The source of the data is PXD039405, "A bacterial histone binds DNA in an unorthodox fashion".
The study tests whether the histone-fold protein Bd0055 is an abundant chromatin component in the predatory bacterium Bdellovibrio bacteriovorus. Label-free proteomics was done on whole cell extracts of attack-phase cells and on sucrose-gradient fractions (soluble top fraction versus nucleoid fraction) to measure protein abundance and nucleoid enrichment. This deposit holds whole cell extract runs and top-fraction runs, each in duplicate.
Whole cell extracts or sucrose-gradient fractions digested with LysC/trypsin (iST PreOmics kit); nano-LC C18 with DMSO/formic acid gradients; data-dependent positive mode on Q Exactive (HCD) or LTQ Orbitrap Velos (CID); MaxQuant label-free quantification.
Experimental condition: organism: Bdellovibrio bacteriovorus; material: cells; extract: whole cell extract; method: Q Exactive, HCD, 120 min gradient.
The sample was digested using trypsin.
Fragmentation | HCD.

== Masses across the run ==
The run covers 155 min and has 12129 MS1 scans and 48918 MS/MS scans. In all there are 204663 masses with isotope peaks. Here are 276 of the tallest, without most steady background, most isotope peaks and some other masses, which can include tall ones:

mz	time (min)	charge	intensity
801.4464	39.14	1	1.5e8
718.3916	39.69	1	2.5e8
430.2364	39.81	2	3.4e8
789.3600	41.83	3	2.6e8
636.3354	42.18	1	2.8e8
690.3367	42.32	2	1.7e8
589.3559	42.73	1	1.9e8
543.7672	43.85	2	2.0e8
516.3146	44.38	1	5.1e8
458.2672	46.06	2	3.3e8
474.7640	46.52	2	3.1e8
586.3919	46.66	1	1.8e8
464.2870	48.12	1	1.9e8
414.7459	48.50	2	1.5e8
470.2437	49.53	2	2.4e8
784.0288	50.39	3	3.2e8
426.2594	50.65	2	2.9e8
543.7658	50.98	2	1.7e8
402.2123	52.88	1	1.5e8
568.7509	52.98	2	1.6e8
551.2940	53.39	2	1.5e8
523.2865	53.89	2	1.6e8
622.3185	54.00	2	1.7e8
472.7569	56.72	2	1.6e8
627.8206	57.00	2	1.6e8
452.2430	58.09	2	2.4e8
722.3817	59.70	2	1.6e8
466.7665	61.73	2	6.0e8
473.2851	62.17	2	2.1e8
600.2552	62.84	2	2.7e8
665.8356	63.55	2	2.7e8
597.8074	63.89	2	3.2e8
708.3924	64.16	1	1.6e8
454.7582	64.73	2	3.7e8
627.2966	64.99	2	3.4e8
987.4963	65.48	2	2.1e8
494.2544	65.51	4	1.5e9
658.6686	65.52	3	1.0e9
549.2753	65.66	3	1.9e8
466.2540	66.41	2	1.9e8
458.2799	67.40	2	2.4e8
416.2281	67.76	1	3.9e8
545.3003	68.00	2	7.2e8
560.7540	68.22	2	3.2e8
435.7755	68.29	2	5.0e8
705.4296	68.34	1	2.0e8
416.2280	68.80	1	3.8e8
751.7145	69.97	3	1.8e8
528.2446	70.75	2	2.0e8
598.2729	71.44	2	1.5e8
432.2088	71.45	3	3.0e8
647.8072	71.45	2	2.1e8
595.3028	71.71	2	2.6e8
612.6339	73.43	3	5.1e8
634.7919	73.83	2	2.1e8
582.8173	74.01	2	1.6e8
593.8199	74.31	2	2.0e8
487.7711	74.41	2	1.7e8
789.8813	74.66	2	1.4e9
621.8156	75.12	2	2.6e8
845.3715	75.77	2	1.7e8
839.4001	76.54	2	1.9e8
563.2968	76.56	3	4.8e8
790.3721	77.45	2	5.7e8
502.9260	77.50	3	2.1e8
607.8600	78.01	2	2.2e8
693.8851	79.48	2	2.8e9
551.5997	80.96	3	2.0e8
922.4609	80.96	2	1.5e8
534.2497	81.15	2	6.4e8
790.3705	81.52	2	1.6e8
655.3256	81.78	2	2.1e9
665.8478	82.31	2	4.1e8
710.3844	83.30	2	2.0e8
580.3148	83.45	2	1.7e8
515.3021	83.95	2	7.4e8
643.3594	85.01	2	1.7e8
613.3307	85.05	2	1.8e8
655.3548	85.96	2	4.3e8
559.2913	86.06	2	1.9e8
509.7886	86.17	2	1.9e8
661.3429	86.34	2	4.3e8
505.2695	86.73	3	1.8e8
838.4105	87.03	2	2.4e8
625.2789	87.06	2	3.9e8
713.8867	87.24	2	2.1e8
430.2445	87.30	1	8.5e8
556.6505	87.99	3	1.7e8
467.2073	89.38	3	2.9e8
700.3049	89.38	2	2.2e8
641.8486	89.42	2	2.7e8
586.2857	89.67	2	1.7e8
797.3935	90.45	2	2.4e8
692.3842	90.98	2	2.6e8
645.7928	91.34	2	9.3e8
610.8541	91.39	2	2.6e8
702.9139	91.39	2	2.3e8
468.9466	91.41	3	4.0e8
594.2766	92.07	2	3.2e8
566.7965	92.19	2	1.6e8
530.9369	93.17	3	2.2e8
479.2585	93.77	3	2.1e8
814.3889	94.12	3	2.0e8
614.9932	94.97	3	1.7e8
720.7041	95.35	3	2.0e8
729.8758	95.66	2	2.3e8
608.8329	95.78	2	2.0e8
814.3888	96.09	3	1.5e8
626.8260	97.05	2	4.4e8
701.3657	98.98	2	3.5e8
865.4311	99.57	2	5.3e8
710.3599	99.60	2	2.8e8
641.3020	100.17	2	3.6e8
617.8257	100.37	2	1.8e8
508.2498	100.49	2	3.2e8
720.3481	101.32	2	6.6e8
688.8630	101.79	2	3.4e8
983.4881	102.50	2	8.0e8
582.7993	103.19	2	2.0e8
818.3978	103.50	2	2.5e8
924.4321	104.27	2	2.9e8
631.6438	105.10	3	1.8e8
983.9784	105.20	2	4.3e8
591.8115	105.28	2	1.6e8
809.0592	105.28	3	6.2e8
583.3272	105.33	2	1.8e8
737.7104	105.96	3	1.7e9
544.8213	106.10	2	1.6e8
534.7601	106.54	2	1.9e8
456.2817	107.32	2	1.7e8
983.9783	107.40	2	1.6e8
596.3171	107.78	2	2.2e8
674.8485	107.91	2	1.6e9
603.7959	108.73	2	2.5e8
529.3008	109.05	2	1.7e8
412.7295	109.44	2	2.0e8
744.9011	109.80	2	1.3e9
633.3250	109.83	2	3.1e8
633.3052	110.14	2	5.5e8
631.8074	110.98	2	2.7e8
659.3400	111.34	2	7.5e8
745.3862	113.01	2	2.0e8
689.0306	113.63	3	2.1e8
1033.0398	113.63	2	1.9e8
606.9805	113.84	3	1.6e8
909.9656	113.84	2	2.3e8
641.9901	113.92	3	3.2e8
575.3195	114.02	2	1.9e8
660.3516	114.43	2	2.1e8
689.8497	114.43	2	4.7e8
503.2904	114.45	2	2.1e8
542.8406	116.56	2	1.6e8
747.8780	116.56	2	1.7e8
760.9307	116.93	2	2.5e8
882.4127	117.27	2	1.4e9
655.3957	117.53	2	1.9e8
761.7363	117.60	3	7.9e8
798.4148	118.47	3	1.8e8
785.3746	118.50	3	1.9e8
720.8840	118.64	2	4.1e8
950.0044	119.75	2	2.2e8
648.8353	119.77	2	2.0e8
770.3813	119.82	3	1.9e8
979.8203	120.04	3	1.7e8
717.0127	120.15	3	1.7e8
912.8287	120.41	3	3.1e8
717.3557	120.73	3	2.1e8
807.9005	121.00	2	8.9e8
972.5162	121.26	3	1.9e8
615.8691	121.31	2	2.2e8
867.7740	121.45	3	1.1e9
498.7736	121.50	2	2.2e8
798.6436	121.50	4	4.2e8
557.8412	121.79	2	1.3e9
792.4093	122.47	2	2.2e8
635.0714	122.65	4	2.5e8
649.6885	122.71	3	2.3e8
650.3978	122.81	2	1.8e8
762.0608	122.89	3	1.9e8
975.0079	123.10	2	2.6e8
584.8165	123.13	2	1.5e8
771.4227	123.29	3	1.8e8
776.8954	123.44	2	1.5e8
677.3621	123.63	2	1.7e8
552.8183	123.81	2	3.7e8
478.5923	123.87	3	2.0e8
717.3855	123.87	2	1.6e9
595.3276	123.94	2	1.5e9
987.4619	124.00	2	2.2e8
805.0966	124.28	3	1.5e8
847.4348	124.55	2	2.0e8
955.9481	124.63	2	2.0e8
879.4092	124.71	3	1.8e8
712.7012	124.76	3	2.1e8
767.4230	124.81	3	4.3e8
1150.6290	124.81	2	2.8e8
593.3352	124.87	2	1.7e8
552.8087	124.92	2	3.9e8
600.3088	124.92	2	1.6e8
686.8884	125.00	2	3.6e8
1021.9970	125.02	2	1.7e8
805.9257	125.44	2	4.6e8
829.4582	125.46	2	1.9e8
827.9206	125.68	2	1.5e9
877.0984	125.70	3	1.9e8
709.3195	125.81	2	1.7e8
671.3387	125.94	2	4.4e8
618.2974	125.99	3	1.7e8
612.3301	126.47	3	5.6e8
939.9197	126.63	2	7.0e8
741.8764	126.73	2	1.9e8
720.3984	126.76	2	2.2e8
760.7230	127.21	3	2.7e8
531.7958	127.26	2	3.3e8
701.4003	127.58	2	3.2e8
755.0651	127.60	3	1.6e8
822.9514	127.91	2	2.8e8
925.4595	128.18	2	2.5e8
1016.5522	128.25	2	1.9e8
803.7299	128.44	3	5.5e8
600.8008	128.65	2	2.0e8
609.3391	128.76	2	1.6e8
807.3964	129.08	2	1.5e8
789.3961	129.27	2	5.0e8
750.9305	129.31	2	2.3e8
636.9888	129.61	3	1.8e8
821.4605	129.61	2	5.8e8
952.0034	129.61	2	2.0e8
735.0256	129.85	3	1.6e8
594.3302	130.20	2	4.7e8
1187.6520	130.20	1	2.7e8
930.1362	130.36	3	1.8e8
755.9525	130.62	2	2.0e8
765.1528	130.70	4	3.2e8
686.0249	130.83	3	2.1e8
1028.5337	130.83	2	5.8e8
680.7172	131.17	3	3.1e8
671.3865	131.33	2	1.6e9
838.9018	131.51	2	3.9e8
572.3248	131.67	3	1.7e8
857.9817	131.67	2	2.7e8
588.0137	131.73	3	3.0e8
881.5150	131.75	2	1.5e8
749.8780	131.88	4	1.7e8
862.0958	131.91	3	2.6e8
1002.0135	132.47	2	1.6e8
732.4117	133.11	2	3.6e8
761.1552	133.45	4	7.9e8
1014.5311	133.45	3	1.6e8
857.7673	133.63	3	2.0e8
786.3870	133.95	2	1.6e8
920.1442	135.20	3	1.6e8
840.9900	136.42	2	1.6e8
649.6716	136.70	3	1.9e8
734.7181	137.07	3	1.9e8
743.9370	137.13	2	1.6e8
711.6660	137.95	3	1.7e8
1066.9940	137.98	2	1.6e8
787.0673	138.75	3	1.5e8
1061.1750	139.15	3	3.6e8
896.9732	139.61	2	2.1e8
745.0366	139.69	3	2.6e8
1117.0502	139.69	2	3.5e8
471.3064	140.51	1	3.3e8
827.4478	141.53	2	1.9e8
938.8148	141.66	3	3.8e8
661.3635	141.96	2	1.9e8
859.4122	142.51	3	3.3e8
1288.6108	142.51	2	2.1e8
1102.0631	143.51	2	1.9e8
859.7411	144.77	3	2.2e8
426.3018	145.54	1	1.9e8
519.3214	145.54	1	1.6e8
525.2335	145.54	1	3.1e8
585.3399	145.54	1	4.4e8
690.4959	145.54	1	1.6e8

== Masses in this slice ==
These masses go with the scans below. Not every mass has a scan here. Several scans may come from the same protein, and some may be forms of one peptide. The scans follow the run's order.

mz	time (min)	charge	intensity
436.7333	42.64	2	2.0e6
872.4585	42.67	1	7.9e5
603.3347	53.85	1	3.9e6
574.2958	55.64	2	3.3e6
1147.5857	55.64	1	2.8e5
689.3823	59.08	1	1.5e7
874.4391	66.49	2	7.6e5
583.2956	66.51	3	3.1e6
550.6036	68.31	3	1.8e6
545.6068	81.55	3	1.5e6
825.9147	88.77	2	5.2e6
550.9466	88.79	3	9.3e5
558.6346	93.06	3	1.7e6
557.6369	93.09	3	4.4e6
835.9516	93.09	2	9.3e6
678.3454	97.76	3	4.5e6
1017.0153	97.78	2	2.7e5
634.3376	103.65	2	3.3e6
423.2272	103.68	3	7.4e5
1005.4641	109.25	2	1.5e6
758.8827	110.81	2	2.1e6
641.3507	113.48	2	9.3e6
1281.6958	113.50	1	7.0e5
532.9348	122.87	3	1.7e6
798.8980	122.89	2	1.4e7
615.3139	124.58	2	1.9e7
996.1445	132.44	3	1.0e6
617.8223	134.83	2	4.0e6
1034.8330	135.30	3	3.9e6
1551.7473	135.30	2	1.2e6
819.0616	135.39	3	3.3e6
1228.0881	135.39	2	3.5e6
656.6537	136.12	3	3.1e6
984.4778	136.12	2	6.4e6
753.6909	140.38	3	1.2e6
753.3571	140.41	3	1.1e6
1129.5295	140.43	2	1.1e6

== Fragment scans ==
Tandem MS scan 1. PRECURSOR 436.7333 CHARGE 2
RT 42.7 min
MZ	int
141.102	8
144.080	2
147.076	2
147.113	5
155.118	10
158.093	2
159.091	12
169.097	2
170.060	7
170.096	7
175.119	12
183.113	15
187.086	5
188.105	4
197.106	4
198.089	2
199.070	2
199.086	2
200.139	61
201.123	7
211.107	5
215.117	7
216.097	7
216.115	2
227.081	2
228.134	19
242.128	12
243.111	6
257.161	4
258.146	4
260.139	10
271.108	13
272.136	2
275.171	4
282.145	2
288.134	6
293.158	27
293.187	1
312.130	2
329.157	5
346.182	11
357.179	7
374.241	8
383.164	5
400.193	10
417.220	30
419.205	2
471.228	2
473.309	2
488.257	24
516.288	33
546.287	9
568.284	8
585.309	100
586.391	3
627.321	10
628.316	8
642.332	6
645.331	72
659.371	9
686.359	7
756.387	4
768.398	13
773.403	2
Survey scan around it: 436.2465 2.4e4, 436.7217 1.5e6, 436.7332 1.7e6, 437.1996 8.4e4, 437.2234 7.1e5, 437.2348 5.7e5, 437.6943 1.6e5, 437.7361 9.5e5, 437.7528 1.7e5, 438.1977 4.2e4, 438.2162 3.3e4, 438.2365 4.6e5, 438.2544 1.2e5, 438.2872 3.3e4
Best hit: NIEVAGNR (0.99)
Annotation: y1-NH3 at 158.093; y1 at 175.119; a2 at 200.139; b2-NH3 at 211.107; b2 at 228.134; AGN internal at 243.111; y2-NH3 at 272.136; y3-NH3 at 329.157; y3 at 346.182; b3 at 357.179; y4-NH3 at 400.193; y4 at 417.220; y5 at 516.288; y6-H2O at 627.321; y6 at 645.331

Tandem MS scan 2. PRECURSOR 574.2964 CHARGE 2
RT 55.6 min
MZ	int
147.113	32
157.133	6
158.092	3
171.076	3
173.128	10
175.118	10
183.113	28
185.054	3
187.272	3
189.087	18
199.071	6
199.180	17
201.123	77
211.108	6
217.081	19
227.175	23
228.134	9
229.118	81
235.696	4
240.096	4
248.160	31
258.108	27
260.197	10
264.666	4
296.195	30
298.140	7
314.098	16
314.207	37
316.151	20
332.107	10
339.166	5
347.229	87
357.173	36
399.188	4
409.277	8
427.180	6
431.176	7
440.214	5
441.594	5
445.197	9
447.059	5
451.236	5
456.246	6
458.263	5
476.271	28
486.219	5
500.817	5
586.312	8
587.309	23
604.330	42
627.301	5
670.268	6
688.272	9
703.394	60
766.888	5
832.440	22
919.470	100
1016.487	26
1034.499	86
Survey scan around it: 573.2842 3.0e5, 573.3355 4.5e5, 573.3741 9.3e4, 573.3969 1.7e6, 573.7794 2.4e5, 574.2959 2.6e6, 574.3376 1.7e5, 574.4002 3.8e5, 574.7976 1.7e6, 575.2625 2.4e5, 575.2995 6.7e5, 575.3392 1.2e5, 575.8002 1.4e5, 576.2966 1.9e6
Best hit: IDSEVQEVTK (0.99)
Annotation: y1 at 147.113; SE-CO internal at 189.087; SE-H2O internal at 199.071; a2 at 201.123; b2-H2O at 211.108; SE internal at 217.081; VQ internal at 228.134; b2 at 229.118; QE-H2O internal at 240.096; y2 at 248.160; QE internal at 258.108; b3-H2O at 298.140; DSE-H2O internal at 314.098; b3 at 316.151; DSE internal at 332.107; y3 at 347.229; b4-H2O at 427.180; DSEV internal at 431.176; b4 at 445.197; y8-H2O++ at 451.236; VQEV internal at 456.246; y4-H2O at 458.263; y4 at 476.271; EVQE internal at 486.219; y5 at 604.330; y6 at 703.394; y7 at 832.440; y8 at 919.470; y9-H2O at 1016.487; y9 at 1034.499

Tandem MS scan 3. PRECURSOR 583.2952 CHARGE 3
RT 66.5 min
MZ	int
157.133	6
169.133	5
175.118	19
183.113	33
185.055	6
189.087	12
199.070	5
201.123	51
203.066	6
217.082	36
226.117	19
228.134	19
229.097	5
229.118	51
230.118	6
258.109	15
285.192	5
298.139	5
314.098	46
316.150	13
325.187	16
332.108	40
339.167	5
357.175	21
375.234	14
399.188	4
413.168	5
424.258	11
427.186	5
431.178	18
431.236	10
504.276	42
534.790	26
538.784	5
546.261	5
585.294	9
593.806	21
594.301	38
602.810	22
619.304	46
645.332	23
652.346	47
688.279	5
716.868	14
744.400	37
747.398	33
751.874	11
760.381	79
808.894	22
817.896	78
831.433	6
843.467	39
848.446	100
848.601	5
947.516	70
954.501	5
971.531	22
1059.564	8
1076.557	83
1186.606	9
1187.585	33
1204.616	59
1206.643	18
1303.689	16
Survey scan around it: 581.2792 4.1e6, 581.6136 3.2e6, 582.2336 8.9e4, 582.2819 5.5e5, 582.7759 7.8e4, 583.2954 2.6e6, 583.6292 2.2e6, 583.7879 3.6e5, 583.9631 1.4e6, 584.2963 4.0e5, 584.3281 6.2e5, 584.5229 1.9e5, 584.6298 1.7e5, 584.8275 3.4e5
Compared with scan 2, this peptide measures about 600.29 Da heavier. Recurring here: scan 2's b2 and b3. Shifted by that mass: scan 2's y1 to 747.398 (y6 here), y2 to 848.446 (y7 here), y3 to 947.516 (y8 here), y4 to 1076.557 (y9 here), y5 to 1204.616 (y10 here).
Best hit: IDSEVQEVTKDETVR (0.99)
Annotation: y1 at 175.118; DS-H2O internal at 185.055; SE-CO internal at 189.087; SE-H2O internal at 199.070; a2 at 201.123; DS internal at 203.066; SE internal at 217.082; VQ internal at 228.134; b2 at 229.118; QE internal at 258.109; b3-H2O at 298.139; DSE-H2O internal at 314.098; b3 at 316.150; DSE internal at 332.108; EVQ-H2O internal at 339.167; EVQ internal at 357.175; y3 at 375.234; b4-H2O at 427.186; DSEV internal at 431.178; y4 at 504.276; y9++ at 538.784; y10-H2O++ at 593.806; y10-NH3++ at 594.301; y10++ at 602.810; y5 at 619.304; y11++ at 652.346; y12++ at 716.868; y6 at 747.398; y13-NH3++ at 751.874; y13++ at 760.381; y14-H2O++ at 808.894; y14++ at 817.896; y7 at 848.446; y8 at 947.516; y9 at 1076.557; y10-H2O at 1186.606; y10-NH3 at 1187.585; y10 at 1204.616; y11 at 1303.689

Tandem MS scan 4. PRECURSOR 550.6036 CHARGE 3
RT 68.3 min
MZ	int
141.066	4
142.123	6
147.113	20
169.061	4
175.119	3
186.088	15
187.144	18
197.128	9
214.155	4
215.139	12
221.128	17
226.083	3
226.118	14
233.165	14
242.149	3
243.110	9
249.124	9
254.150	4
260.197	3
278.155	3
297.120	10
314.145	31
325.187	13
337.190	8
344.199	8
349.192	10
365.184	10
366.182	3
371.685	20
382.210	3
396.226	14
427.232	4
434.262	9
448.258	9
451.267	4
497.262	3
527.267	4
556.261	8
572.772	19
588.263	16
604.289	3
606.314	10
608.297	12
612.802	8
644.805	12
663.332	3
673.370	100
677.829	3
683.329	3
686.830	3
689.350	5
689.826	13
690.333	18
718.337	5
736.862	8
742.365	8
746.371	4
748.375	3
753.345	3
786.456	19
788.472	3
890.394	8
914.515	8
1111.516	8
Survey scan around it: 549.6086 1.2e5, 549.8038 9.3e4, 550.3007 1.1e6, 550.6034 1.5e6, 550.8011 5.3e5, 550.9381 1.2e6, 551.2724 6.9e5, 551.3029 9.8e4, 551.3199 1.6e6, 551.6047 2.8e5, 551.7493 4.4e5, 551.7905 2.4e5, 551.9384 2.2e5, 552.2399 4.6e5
Best hit: ITFLGNNHM[+15.9949]GDSSLK (0.99)
Annotation: y1 at 147.113; a2 at 187.144; b2-H2O at 197.128; b2 at 215.139; y2 at 260.197; b3-H2O at 344.199; y4 at 434.262; y11-CH4SO++ at 556.261; y11++ at 588.263; y6 at 606.314; y12-CH4SO++ at 612.802; y12++ at 644.805; y7-CH4SO at 689.350; y13++ at 718.337; y7 at 753.345; y11-CH4SO at 1111.516

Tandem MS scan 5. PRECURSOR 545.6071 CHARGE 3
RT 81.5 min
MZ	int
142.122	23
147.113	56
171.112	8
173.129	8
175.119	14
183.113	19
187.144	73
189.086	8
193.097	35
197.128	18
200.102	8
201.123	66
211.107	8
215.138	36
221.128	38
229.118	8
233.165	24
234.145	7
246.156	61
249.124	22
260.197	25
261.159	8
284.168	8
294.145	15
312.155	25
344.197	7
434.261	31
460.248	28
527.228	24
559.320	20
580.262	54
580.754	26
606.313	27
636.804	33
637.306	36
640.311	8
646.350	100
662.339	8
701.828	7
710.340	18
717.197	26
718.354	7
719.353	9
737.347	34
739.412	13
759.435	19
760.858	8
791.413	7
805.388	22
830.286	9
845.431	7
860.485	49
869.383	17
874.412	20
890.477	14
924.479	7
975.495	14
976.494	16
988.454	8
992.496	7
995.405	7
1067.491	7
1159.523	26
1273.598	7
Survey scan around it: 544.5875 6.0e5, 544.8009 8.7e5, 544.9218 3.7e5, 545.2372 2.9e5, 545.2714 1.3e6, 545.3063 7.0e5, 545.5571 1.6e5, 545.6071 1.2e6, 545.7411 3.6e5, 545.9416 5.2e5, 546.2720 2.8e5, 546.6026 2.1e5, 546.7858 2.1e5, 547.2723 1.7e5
Best hit: ITFLGNNHMGDSSLK at M+1 (0.99)
Annotation: y1 at 147.113; LG internal at 171.112; SL-CO internal at 173.129; SL-H2O internal at 183.113; a2 at 187.144; b2-H2O at 197.128; SL internal at 201.123; b2 at 215.138; TF-CO internal at 221.128; FL-CO internal at 233.165; TF internal at 249.124; y2 at 260.197; FL internal at 261.159; b3-H2O at 344.197; y4 at 434.261; y11++ at 580.262; y6 at 606.313; y12++ at 636.804; y12++ isotope at 637.306; b6 at 646.350; y13-NH3++ at 701.828; y13++ at 710.340; y7 at 737.347; y14++ at 760.858; y8 at 874.412; y9 at 988.454; b10-H2O at 1067.491; y11 at 1159.523

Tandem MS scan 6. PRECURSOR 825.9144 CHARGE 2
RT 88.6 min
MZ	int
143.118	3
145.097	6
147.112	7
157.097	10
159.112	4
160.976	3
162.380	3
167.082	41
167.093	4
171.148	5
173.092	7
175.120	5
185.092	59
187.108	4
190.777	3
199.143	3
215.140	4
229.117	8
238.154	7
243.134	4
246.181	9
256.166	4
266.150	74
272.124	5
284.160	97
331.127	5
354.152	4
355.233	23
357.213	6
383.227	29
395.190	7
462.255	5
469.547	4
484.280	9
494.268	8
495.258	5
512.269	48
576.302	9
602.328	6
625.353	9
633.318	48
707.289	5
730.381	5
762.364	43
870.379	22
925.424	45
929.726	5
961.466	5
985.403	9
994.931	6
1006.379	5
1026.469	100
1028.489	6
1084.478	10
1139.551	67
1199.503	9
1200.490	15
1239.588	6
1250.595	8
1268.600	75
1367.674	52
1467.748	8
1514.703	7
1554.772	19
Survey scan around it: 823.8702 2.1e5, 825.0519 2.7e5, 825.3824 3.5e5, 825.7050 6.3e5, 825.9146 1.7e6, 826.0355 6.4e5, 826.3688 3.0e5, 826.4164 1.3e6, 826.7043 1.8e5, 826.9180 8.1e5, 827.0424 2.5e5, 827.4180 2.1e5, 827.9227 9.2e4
Best hit: PSVVEITYEGNSEVK (0.99)
Annotation: y1 at 147.112; a2 at 157.097; SV-CO internal at 159.112; b2-H2O at 167.082; VV-CO internal at 171.148; b2 at 185.092; SV internal at 187.108; VV internal at 199.143; IT internal at 215.140; VE internal at 229.117; EI internal at 243.134; y2 at 246.181; a3 at 256.166; b3-H2O at 266.150; b3 at 284.160; a4 at 355.233; y3-H2O at 357.213; b4 at 383.227; y4 at 462.255; b5 at 512.269; y5 at 576.302; b6 at 625.353; y6 at 633.318; y7 at 762.364; y8 at 925.424; y9 at 1026.469; y10 at 1139.551; y11-H2O at 1250.595; y11 at 1268.600; y12 at 1367.674

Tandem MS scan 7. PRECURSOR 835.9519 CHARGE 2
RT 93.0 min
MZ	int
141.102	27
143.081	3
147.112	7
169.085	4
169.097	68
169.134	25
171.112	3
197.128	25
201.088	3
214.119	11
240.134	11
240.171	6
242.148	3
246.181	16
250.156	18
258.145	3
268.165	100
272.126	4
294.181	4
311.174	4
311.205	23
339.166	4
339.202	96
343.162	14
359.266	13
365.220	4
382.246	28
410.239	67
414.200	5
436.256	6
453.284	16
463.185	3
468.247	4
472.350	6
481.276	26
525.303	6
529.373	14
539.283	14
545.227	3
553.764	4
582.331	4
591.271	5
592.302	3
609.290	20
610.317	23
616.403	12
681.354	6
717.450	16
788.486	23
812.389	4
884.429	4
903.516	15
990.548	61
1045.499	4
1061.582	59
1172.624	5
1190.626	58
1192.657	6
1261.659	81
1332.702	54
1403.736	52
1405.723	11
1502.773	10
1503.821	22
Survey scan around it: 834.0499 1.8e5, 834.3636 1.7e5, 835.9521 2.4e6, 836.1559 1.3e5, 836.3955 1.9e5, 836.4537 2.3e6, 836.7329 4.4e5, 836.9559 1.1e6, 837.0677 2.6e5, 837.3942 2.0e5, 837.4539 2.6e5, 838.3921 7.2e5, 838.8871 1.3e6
Best hit: APVAAAEASDATSGLIVK (0.99)
Annotation: a2 at 141.102; AA internal at 143.081; y1 at 147.112; b2 at 169.097; PV-CO internal at 169.134; VA internal at 171.112; PV internal at 197.128; AE internal at 201.088; AAA internal at 214.119; SGL-H2O internal at 240.134; a3 at 240.171; VAA internal at 242.148; y2 at 246.181; b3-H2O at 250.156; SGL internal at 258.145; b3 at 268.165; AAE internal at 272.126; a4 at 311.205; b4 at 339.202; AAAE internal at 343.162; y3 at 359.266; a5 at 382.246; b5 at 410.239; a6 at 453.284; y4 at 472.350; b6 at 481.276; y5 at 529.373; PVAAAE internal at 539.283; b7 at 610.317; y6 at 616.403; b8 at 681.354; y7 at 717.450; y8 at 788.486; y9 at 903.516; y10 at 990.548; y11 at 1061.582; y12-H2O at 1172.624; y12 at 1190.626; y13 at 1261.659; y14 at 1332.702; y15 at 1403.736

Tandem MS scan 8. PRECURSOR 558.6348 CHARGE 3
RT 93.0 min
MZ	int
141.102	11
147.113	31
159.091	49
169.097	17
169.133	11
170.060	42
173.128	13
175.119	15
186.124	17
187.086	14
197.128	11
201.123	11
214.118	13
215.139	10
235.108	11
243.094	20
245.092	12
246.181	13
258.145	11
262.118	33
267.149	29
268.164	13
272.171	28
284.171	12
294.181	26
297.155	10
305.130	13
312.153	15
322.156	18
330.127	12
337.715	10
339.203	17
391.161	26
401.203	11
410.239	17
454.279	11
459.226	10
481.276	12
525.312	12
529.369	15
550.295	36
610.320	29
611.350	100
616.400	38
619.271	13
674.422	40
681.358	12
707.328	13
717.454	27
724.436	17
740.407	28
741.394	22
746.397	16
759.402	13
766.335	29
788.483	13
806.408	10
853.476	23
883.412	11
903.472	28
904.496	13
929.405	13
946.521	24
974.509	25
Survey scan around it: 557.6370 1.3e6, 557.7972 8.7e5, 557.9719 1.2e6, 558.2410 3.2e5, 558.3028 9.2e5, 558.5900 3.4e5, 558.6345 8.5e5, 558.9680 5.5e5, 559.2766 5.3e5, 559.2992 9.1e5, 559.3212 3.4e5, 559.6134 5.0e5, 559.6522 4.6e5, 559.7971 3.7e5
Best hit: APVAAAEASDATSGLIVK at M+3 (0.90)
Annotation: a2 at 141.102; y1 at 147.113; b2 at 169.097; AAA internal at 214.118; y2 at 246.181; SGL internal at 258.145; b3 at 268.164; b4 at 339.203; b5 at 410.239; b6 at 481.276; y5 at 529.369; b7 at 610.320; y6 at 616.400; b8 at 681.358; y7 at 717.454; y8 at 788.483; b10 at 883.412

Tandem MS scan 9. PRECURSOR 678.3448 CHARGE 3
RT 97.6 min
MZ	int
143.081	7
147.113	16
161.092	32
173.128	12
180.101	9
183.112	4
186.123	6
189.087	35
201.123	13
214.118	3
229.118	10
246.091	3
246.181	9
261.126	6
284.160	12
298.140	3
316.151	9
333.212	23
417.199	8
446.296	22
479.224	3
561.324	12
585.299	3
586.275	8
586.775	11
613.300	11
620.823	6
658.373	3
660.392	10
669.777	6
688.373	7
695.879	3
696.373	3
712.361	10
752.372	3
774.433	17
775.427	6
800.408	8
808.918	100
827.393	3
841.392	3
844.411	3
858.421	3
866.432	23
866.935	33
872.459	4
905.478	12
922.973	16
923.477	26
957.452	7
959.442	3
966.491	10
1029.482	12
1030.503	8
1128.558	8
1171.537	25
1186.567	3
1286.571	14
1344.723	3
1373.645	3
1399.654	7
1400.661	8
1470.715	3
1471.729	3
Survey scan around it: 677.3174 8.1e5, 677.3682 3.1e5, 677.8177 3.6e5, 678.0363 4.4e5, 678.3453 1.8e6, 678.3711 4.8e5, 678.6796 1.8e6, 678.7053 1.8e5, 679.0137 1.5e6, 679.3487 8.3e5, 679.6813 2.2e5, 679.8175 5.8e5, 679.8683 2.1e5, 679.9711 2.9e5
Best hit: TSIDPERTEVMNVDISVK (0.99)
Annotation: y1 at 147.113; a2 at 161.092; SI-CO internal at 173.128; SI-H2O internal at 183.112; NV-CO internal at 186.123; b2 at 189.087; SI internal at 201.123; NV internal at 214.118; ID internal at 229.118; MN internal at 246.091; y2 at 246.181; b3-H2O at 284.160; SID-H2O internal at 298.140; SID internal at 316.151; y3 at 333.212; b4 at 417.199; y4 at 446.296; y5 at 561.324; y6 at 660.392; y12++ at 695.879; PERTEV internal at 712.361; y7 at 774.433; y14-NH3++ at 800.408; y14++ at 808.918; y15++ at 866.432; y15++ isotope at 866.935; y8 at 905.478; y16++ at 922.973; y16++ isotope at 923.477; y17++ at 966.491; b9 at 1029.482; b10 at 1128.558; b12 at 1373.645

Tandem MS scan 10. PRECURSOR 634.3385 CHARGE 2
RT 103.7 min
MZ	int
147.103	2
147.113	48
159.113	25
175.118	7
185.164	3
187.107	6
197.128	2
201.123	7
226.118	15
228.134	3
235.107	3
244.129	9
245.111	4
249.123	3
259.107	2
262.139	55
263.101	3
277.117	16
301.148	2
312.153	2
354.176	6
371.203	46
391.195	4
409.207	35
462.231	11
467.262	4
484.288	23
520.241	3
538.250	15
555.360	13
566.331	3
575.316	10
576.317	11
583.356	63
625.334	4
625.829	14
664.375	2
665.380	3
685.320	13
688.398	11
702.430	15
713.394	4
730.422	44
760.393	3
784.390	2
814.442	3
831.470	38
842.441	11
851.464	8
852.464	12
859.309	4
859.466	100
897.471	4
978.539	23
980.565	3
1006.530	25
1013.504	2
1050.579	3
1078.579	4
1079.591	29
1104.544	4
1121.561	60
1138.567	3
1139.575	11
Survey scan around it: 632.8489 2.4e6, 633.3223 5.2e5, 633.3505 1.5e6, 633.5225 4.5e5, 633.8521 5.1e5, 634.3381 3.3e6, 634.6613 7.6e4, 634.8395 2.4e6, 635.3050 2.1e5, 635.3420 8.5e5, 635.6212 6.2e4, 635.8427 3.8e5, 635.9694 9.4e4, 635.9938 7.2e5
Best hit: RVDLVFEFDK (0.99)
Annotation: y1 at 147.113; FD-CO internal at 235.107; y2-H2O at 244.129; y2-NH3 at 245.111; FE-CO internal at 249.123; FE-H2O internal at 259.107; y2 at 262.139; FD internal at 263.101; FE internal at 277.117; b3-NH3 at 354.176; b3 at 371.203; y3-H2O at 391.195; y3 at 409.207; b4-NH3 at 467.262; b4 at 484.288; y4-H2O at 520.241; y4 at 538.250; a5 at 555.360; b5-NH3 at 566.331; b5 at 583.356; prec-H2O++ at 625.334; prec-NH3++ at 625.829; y5 at 685.320; a6 at 702.430; b6-NH3 at 713.394; b6 at 730.422; y6 at 784.390; a7 at 831.470; b7-NH3 at 842.441; b7 at 859.466; y7 at 897.471; a8 at 978.539; b8 at 1006.530; b9-NH3 at 1104.544; b9 at 1121.561
Further peaks fit a co-eluting peptide: SVGGLYIIGTER [z=2] - y1 at 175.118; b2 at 187.107; b4 at 301.148; y4 at 462.231; y5 at 575.316; y6 at 688.398; y7 at 851.464

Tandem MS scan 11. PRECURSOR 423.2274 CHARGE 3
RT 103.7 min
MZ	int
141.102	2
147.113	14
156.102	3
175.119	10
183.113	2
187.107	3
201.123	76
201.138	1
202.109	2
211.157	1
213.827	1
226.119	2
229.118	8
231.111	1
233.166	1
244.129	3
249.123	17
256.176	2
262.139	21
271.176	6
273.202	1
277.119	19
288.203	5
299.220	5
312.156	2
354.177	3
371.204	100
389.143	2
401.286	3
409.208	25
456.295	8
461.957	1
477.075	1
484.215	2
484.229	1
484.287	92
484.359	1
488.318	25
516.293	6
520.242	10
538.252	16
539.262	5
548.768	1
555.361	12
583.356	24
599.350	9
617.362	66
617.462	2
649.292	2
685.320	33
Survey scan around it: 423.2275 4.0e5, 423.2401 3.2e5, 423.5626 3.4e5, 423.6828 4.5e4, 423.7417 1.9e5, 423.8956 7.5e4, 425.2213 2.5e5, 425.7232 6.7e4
The same neutral mass as scan 10, in a different charge state and at about the same time. Recurring here: scan 10's b3, b4, b5, y1, y2, y3, y4 and y5.
Best hit: RVDLVFEFDK (0.99)
Annotation: y1 at 147.113; DL-CO internal at 201.123; DL internal at 229.118; y2-H2O at 244.129; FE-CO internal at 249.123; b2 at 256.176; y2 at 262.139; FE internal at 277.119; b3-NH3 at 354.177; b3 at 371.204; y3 at 409.208; a4 at 456.295; b4 at 484.287; y4-H2O at 520.242; y4 at 538.252; a5 at 555.361; b5 at 583.356; y5 at 685.320

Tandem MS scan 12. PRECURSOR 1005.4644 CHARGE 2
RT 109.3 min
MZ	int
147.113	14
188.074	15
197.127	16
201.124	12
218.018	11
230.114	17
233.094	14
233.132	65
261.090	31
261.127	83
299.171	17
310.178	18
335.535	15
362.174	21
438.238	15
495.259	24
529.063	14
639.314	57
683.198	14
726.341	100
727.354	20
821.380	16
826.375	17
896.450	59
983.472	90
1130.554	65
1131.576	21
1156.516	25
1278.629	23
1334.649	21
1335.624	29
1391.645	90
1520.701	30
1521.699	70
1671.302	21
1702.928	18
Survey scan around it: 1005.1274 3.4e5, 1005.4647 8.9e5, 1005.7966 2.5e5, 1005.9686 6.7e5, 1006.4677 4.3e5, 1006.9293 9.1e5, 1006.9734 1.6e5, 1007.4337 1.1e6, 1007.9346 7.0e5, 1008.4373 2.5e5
Best hit: M[+15.9949]LTQEGGFFSGISGSGQYK (0.70); else M[+15.9949]LTQEGGFFSGLSGSGQYK (0.25)
The sequence fits with Ile and with Leu.
Annotation under the best match: y1 at 147.113; b2-CH4SO at 197.127; IS internal at 201.124; TQ internal at 230.114; a2 at 233.132; b2 at 261.127; y2 at 310.178; b3 at 362.174; y3 at 438.238; y4 at 495.259; y6 at 639.314; y7 at 726.341; y9 at 896.450; y10 at 983.472; y11 at 1130.554; y13 at 1334.649; y14 at 1391.645; y15 at 1520.701

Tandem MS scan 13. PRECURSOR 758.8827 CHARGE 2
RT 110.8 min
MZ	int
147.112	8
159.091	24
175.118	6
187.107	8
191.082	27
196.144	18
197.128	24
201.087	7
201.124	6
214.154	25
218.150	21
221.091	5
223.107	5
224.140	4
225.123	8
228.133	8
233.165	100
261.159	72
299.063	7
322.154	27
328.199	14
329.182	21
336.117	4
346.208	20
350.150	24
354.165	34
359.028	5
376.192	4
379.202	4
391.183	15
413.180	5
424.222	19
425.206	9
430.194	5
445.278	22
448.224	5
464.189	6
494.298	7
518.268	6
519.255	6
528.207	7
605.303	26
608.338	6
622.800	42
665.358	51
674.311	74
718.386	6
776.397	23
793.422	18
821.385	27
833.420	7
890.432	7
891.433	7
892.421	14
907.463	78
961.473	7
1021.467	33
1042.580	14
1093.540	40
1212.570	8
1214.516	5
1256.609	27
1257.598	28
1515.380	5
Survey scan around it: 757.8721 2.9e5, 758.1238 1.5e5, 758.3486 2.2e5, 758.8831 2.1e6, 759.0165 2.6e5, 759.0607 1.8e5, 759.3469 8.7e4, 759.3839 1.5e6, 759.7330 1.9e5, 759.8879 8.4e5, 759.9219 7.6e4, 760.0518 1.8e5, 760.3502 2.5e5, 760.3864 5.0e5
Best hit: FLYWNQGYVQAK (0.99)
Annotation: y1 at 147.112; imm. W at 159.091; y2-NH3 at 201.124; y2 at 218.150; GY internal at 221.091; VQ internal at 228.133; a2 at 233.165; b2 at 261.159; YW-CO internal at 322.154; y3-H2O at 328.199; y3-NH3 at 329.182; y3 at 346.208; YW internal at 350.150; b3 at 424.222; y4 at 445.278; YWN internal at 464.189; y5 at 608.338; y6 at 665.358; y7-NH3 at 776.397; y7 at 793.422; y8-NH3 at 890.432; y8-NH3 isotope at 891.433; y8 at 907.463; y9 at 1093.540; y10 at 1256.609

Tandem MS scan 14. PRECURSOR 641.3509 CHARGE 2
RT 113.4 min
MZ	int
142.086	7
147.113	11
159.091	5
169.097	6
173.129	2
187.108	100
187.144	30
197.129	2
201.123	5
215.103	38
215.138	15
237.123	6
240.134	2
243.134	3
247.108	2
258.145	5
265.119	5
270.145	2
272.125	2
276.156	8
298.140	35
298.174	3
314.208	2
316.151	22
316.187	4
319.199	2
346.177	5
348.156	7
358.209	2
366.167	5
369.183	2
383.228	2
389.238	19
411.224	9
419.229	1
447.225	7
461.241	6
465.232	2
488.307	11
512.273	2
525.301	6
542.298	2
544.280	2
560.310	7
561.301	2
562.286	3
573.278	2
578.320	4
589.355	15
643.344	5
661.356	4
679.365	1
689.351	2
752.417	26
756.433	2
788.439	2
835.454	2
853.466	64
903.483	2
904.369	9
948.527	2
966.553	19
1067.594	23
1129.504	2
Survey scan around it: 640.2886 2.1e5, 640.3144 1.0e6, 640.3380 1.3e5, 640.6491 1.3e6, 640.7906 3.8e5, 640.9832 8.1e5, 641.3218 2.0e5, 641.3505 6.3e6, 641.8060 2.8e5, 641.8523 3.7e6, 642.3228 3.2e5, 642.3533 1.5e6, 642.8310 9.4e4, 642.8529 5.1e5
Best hit: DVTLTYTVLEK (0.99)
Annotation: y1 at 147.113; VT-CO internal at 173.129; a2 at 187.108; TL-CO internal at 187.144; TL-H2O internal at 197.129; VT internal at 201.123; b2 at 215.103; TL internal at 215.138; TY-CO internal at 237.123; LE internal at 243.134; TY-H2O internal at 247.108; y2-H2O at 258.145; TY internal at 265.119; y2 at 276.156; b3-H2O at 298.140; TLT-H2O internal at 298.174; VTL internal at 314.208; b3 at 316.151; TLT internal at 316.187; TYT-H2O internal at 348.156; TYT internal at 366.167; y3 at 389.238; b4-H2O at 411.224; TYTV internal at 465.232; y4 at 488.307; b5-H2O at 512.273; y9-H2O++ at 525.301; y5 at 589.355; y6 at 752.417; y7-H2O at 835.454; y7 at 853.466; y8 at 966.553; y9 at 1067.594

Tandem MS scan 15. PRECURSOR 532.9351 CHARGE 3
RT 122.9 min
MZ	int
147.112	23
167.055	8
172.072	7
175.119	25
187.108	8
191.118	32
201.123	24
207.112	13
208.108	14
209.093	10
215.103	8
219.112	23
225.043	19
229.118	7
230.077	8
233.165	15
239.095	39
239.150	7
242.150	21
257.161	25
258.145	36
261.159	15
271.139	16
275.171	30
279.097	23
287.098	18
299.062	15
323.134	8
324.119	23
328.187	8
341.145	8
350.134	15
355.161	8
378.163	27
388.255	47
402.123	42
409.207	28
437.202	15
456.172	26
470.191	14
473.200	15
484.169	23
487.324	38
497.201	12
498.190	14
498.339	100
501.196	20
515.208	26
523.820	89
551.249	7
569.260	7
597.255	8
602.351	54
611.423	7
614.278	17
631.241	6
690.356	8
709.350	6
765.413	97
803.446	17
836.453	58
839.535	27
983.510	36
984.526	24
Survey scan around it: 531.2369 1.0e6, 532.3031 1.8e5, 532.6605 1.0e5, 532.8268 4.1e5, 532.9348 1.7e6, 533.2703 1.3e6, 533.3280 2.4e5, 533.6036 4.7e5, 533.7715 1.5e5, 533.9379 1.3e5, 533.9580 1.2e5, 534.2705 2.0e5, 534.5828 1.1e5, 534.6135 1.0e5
Best hit: IDDNGVFAYDVLQK (0.99)
Annotation: y1 at 147.112; a2 at 201.123; b2 at 229.118; y2-H2O at 257.161; y2-NH3 at 258.145; NGV internal at 271.139; y2 at 275.171; DNG internal at 287.098; DVL internal at 328.187; AYD internal at 350.134; YDV internal at 378.163; y3 at 388.255; DDNG internal at 402.123; y4 at 487.324; b5-H2O at 497.201; b5 at 515.208; b6-NH3 at 597.255; y5 at 602.351; b6 at 614.278; y6 at 765.413; y7 at 836.453
Further peaks fit a co-eluting peptide: QPDLIPLLR [z=2] - y1 at 175.119; b3 at 341.145; y4 at 498.339; y5 at 611.423; y7 at 839.535

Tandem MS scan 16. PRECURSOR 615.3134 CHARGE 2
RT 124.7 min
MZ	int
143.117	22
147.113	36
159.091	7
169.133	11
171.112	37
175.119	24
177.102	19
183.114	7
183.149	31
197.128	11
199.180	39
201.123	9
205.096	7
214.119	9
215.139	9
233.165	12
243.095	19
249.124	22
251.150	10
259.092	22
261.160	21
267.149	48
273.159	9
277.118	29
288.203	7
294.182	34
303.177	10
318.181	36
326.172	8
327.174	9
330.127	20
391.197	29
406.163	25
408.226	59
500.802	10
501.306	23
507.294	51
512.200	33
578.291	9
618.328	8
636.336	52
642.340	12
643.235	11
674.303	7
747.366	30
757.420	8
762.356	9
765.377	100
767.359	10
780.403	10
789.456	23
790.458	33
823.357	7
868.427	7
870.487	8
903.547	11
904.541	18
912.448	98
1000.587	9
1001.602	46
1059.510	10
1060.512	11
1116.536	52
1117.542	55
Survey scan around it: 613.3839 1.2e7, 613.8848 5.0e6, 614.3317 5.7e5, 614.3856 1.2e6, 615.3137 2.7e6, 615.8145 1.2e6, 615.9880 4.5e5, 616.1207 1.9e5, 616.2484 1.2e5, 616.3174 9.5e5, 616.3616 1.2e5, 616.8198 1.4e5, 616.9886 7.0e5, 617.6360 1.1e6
Best hit: LGFFEEVNFK (0.99)
Annotation: a2 at 143.117; y1 at 147.113; b2 at 171.112; GF-CO internal at 177.102; GF internal at 205.096; VN internal at 214.119; FE-CO internal at 249.124; EE internal at 259.092; FE internal at 277.118; y2 at 294.182; b3 at 318.181; y3-NH3 at 391.197; FEE internal at 406.163; y3 at 408.226; y4 at 507.294; y5-H2O at 618.328; y5 at 636.336; y6-H2O at 747.366; y6 at 765.377; y7 at 912.448; y8 at 1059.510; y8 isotope at 1060.512; y9 at 1116.536; y9 isotope at 1117.542

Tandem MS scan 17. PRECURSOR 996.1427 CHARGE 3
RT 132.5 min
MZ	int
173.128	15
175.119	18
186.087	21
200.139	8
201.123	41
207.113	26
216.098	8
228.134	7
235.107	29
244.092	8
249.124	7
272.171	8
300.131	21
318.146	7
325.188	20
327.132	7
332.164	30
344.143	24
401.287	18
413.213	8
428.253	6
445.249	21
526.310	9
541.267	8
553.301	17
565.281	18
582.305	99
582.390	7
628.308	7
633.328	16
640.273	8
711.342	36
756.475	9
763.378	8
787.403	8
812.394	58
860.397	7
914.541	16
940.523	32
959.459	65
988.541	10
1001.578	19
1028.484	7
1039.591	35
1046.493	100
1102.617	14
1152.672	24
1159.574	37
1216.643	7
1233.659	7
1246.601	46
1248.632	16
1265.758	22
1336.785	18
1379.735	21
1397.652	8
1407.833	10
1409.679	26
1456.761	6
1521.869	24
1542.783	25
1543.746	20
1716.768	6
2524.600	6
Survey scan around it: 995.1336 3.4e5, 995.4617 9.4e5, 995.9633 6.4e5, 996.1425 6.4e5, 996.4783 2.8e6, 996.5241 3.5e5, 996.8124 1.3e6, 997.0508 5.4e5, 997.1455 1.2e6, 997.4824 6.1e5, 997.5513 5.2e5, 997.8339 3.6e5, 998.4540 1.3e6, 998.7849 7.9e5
Best hit: GQNLGASLNLSNTGSYYSLSFTEPYFR (0.99)
Annotation: SL-CO internal at 173.128; y1 at 175.119; b2 at 186.087; NL-CO internal at 200.139; SL internal at 201.123; SF-CO internal at 207.113; NT internal at 216.098; NL internal at 228.134; SF internal at 235.107; FT internal at 249.124; b3 at 300.131; YY internal at 327.132; b4 at 413.213; SLNL internal at 428.253; b6 at 541.267; y4-NH3 at 565.281; y4 at 582.305; b7 at 628.308; y5 at 711.342; y6 at 812.394; y7 at 959.459; y8-H2O at 1028.484; y8 at 1046.493; y9 at 1159.574; y10 at 1246.601; b15-NH3 at 1397.652; y11 at 1409.679; y14 at 1716.768

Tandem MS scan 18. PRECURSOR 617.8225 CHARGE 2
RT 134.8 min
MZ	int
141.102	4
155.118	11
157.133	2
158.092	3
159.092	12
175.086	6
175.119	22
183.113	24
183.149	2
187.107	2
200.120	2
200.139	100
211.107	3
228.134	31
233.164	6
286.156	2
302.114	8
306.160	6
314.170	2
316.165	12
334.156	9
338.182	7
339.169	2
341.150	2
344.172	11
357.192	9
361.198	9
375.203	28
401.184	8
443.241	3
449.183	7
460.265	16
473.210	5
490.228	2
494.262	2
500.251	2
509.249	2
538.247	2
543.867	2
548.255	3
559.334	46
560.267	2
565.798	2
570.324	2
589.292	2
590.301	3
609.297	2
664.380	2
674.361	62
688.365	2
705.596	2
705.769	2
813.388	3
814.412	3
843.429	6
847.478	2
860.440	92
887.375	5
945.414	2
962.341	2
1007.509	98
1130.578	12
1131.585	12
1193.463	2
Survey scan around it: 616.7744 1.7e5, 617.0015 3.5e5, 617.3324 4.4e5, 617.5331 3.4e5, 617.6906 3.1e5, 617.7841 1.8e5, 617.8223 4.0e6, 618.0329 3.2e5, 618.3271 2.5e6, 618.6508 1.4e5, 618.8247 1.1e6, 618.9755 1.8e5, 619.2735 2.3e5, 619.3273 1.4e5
Best hit: NLFWDVVWR (0.99)
Annotation: y1-NH3 at 158.092; imm. W at 159.092; y1 at 175.119; a2 at 200.139; b2-NH3 at 211.107; b2 at 228.134; VW internal at 286.156; WD internal at 302.114; FW-CO internal at 306.160; DVV internal at 314.170; FW internal at 334.156; y2-NH3 at 344.172; b3-H2O at 357.192; y2 at 361.198; b3 at 375.203; WDV internal at 401.184; y3-NH3 at 443.241; FWD internal at 449.183; y3 at 460.265; WDVV internal at 500.251; y4 at 559.334; y5 at 674.361; y6 at 860.440; y7 at 1007.509

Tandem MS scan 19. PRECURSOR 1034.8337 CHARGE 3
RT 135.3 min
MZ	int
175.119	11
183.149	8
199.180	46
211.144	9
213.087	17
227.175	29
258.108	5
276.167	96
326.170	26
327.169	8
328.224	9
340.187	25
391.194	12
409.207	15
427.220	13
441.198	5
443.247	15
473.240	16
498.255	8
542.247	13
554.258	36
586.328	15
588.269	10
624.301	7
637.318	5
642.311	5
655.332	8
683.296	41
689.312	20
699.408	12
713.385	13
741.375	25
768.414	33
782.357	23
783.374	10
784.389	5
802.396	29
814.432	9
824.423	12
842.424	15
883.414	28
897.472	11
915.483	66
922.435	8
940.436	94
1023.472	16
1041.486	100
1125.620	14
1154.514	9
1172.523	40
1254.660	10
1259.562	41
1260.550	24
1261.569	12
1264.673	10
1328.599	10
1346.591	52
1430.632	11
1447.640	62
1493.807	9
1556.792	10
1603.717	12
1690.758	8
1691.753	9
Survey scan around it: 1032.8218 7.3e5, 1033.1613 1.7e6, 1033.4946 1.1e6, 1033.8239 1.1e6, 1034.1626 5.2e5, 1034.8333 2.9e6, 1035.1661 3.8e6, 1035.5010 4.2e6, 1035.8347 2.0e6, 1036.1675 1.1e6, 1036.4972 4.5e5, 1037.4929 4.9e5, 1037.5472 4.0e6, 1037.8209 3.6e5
Best hit: LITDPDLFPLESASGVTSSMTGTVEYDTR (0.99)
Annotation: y1 at 175.119; PL-CO internal at 183.149; a2 at 199.180; PL internal at 211.144; DP internal at 213.087; b2 at 227.175; y2 at 276.167; PDL internal at 326.170; b3 at 328.224; PLE internal at 340.187; y3 at 391.194; ITDP internal at 427.220; DPDL internal at 441.198; b4 at 443.247; PDLF internal at 473.240; PLESA internal at 498.255; y4 at 554.258; b6-H2O at 637.318; b6 at 655.332; y5 at 683.296; b7 at 768.414; y7 at 883.414; b8-H2O at 897.472; b8 at 915.483; y8-H2O at 922.435; y8 at 940.436; y9-H2O at 1023.472; y9 at 1041.486; b10 at 1125.620; y10-H2O at 1154.514; y10 at 1172.523; b11 at 1254.660; y11 at 1259.562; y12 at 1346.591; y13 at 1447.640; b15 at 1556.792; y15 at 1603.717; y16 at 1690.758; y16 isotope at 1691.753

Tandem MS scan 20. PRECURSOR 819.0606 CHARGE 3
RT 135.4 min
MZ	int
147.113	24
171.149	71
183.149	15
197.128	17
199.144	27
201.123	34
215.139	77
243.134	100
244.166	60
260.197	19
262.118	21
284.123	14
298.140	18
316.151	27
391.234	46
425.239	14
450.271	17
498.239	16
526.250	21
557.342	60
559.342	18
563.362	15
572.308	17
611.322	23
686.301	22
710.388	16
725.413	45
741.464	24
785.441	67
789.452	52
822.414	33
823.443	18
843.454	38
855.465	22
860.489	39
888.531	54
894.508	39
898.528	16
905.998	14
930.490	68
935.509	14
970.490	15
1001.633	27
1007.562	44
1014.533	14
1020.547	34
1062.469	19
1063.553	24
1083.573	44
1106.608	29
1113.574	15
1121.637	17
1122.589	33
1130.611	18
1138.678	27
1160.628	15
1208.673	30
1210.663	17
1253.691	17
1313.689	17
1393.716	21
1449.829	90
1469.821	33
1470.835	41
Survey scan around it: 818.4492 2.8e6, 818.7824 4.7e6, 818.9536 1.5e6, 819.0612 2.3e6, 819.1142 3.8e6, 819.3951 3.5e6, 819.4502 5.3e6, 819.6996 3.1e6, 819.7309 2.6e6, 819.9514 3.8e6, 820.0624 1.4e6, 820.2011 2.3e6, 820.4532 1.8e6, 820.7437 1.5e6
Best hit: IEEGEQYNVGDVDFAGDLLFPK (0.99)
Annotation: y1 at 147.113; a2 at 215.139; b2 at 243.134; y2 at 244.166; y3 at 391.234; b6 at 686.301; y7 at 789.452; y8-NH3 at 843.454; y8 at 860.489; y9 at 1007.562; b9 at 1062.469; y10 at 1122.589

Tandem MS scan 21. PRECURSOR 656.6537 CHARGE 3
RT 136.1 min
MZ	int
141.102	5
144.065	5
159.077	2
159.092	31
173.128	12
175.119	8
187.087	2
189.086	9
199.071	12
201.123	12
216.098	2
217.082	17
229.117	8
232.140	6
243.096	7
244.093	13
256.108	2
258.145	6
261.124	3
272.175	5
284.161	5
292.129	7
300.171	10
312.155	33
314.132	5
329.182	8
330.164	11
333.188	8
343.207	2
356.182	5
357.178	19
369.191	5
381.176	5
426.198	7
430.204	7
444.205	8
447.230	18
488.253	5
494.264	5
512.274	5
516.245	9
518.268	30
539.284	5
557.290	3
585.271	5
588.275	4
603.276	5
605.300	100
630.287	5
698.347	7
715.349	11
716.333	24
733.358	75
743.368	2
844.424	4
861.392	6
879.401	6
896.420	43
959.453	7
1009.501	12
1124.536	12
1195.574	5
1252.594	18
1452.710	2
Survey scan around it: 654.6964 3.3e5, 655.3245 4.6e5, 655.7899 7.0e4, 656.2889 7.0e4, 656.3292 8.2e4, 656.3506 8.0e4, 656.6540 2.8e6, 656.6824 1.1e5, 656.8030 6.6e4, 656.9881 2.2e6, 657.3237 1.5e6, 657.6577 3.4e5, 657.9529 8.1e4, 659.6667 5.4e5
Best hit: DTLWSLGADLYQSANTGR (0.99)
Annotation: SA internal at 159.077; imm. W at 159.092; SL-CO internal at 173.128; y1 at 175.119; a2 at 189.086; b2-H2O at 199.071; SL internal at 201.123; QS internal at 216.098; b2 at 217.082; DL internal at 229.117; y2 at 232.140; GAD internal at 244.093; SLG internal at 258.145; LW-CO internal at 272.175; YQ internal at 292.129; LW internal at 300.171; b3-H2O at 312.155; SLGA internal at 329.182; b3 at 330.164; y3 at 333.188; LGAD internal at 357.178; y4-NH3 at 430.204; y4 at 447.230; a4 at 488.253; b4 at 516.245; y5 at 518.268; b5-H2O at 585.271; y6-NH3 at 588.275; b5 at 603.276; y6 at 605.300; b6-H2O at 698.347; y7-H2O at 715.349; y7-NH3 at 716.333; y7 at 733.358; b8 at 844.424; y8-NH3 at 879.401; y8 at 896.420; b9 at 959.453; y9 at 1009.501; y10 at 1124.536; y11 at 1195.574; y12 at 1252.594; y14 at 1452.710

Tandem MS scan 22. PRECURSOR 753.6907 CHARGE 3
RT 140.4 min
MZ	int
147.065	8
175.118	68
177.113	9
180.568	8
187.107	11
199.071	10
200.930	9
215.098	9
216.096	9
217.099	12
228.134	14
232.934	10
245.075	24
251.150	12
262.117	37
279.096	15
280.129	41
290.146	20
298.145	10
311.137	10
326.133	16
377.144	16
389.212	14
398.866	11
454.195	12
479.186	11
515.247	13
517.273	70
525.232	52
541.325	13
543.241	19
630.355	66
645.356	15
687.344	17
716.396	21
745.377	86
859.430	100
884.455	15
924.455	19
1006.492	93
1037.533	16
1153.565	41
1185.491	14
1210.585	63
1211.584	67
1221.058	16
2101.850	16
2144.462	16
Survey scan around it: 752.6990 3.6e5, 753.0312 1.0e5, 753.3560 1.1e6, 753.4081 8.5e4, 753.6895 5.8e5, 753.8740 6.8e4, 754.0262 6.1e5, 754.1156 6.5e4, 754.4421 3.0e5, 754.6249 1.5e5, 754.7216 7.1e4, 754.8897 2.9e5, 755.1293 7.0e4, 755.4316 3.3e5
Best hit: EDVQALFNMGFFNDIQVDR at M+1 (0.99)
Annotation: y1 at 175.118; VQ internal at 228.134; b2 at 245.075; FN internal at 262.117; y2 at 290.146; b3-H2O at 326.133; FND internal at 377.144; y3 at 389.212; b4-H2O at 454.195; a5 at 515.247; y4 at 517.273; b5-H2O at 525.232; b5 at 543.241; y5 at 630.355; y6 at 745.377; y7 at 859.430; y8 at 1006.492; y9 at 1153.565; y10 at 1210.585; y10 isotope at 1211.584

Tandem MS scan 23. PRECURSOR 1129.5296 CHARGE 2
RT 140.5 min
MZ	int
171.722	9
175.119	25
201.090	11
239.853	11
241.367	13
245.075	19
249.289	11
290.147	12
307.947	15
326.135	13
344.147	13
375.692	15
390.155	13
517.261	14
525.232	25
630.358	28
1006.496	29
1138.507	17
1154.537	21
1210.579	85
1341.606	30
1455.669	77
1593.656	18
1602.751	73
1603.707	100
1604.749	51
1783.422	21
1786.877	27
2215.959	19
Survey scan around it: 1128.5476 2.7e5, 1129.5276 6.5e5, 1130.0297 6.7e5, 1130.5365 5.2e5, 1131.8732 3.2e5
Best hit: EDVQALFNMGFFNDIQVDR (0.99)
Annotation: y1 at 175.119; b2 at 245.075; y2 at 290.147; b3-H2O at 326.135; b3 at 344.147; b5-H2O at 525.232; y5 at 630.358; y8 at 1006.496; y10 at 1210.579; y11 at 1341.606; y12 at 1455.669; y13 at 1602.751; y15 at 1786.877

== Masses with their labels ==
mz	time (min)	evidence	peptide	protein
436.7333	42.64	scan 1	NIEVAGNR	Outer membrane protein assembly factor BamA (Q6MMX9)
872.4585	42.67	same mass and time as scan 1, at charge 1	NIEVAGNR	Outer membrane protein assembly factor BamA (Q6MMX9)
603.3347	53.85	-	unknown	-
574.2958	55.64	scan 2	IDSEVQEVTK	Outer membrane protein assembly factor BamA (Q6MMX9)
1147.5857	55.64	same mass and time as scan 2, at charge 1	IDSEVQEVTK	Outer membrane protein assembly factor BamA (Q6MMX9)
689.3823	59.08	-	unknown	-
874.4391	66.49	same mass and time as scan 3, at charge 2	IDSEVQEVTKDETVR	Outer membrane protein assembly factor BamA (Q6MMX9)
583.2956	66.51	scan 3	IDSEVQEVTKDETVR	Outer membrane protein assembly factor BamA (Q6MMX9)
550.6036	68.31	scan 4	ITFLGNNHM[+15.9949]GDSSLK	Outer membrane protein assembly factor BamA (Q6MMX9)
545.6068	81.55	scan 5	ITFLGNNHMGDSSLK at M+1	Outer membrane protein assembly factor BamA (Q6MMX9)
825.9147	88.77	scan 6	PSVVEITYEGNSEVK	Outer membrane protein assembly factor BamA (Q6MMX9)
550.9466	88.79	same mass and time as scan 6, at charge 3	PSVVEITYEGNSEVK	Outer membrane protein assembly factor BamA (Q6MMX9)
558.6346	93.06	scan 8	APVAAAEASDATSGLIVK at M+3	Outer membrane protein assembly factor BamA (Q6MMX9)
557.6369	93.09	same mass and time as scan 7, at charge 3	APVAAAEASDATSGLIVK	Outer membrane protein assembly factor BamA (Q6MMX9)
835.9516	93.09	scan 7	APVAAAEASDATSGLIVK	Outer membrane protein assembly factor BamA (Q6MMX9)
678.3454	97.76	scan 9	TSIDPERTEVMNVDISVK	Outer membrane protein assembly factor BamA (Q6MMX9)
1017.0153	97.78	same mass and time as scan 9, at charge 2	TSIDPERTEVMNVDISVK	Outer membrane protein assembly factor BamA (Q6MMX9)
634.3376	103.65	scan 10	RVDLVFEFDK	Outer membrane protein assembly factor BamA (Q6MMX9)
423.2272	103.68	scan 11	RVDLVFEFDK	Outer membrane protein assembly factor BamA (Q6MMX9)
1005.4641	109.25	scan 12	M[+15.9949]LTQEGGFFSGISGSGQYK (I or L uncertain)	Outer membrane protein assembly factor BamA (Q6MMX9)
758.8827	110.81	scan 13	FLYWNQGYVQAK	Outer membrane protein assembly factor BamA (Q6MMX9)
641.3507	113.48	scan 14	DVTLTYTVLEK	Outer membrane protein assembly factor BamA (Q6MMX9)
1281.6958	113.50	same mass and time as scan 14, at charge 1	DVTLTYTVLEK	Outer membrane protein assembly factor BamA (Q6MMX9)
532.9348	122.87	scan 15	IDDNGVFAYDVLQK	Outer membrane protein assembly factor BamA (Q6MMX9)
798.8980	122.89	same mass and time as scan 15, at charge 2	IDDNGVFAYDVLQK	Outer membrane protein assembly factor BamA (Q6MMX9)
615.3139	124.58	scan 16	LGFFEEVNFK	Outer membrane protein assembly factor BamA (Q6MMX9)
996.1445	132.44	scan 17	GQNLGASLNLSNTGSYYSLSFTEPYFR	Outer membrane protein assembly factor BamA (Q6MMX9)
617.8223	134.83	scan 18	NLFWDVVWR	Outer membrane protein assembly factor BamA (Q6MMX9)
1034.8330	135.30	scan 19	LITDPDLFPLESASGVTSSMTGTVEYDTR	Outer membrane protein assembly factor BamA (Q6MMX9)
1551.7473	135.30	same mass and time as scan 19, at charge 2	LITDPDLFPLESASGVTSSMTGTVEYDTR	Outer membrane protein assembly factor BamA (Q6MMX9)
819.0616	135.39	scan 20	IEEGEQYNVGDVDFAGDLLFPK	Outer membrane protein assembly factor BamA (Q6MMX9)
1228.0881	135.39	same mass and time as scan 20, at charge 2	IEEGEQYNVGDVDFAGDLLFPK	Outer membrane protein assembly factor BamA (Q6MMX9)
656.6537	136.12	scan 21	DTLWSLGADLYQSANTGR	Outer membrane protein assembly factor BamA (Q6MMX9)
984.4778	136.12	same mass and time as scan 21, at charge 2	DTLWSLGADLYQSANTGR	Outer membrane protein assembly factor BamA (Q6MMX9)
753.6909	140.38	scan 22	EDVQALFNMGFFNDIQVDR at M+1	Outer membrane protein assembly factor BamA (Q6MMX9)
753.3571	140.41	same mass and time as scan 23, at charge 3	EDVQALFNMGFFNDIQVDR	Outer membrane protein assembly factor BamA (Q6MMX9)
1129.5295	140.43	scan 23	EDVQALFNMGFFNDIQVDR	Outer membrane protein assembly factor BamA (Q6MMX9)

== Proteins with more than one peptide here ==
- Scans 1, 2, 3, 4, 5, 6, 7, 8, 9, 10, 11, 12, 13, 14, 15, 16, 17, 18, 19, 20, 21, 22 and 23: 19 peptides of Outer membrane protein assembly factor BamA (Bd1493, Q6MMX9). These scans cover residues 34-59, 85-103, 109-134, 176-190, 206-220, 223-241, 254-265, 286-307, 316-329, 360-369, 418-445, 479-523, 568-596 and 635-643 of its 799 residues.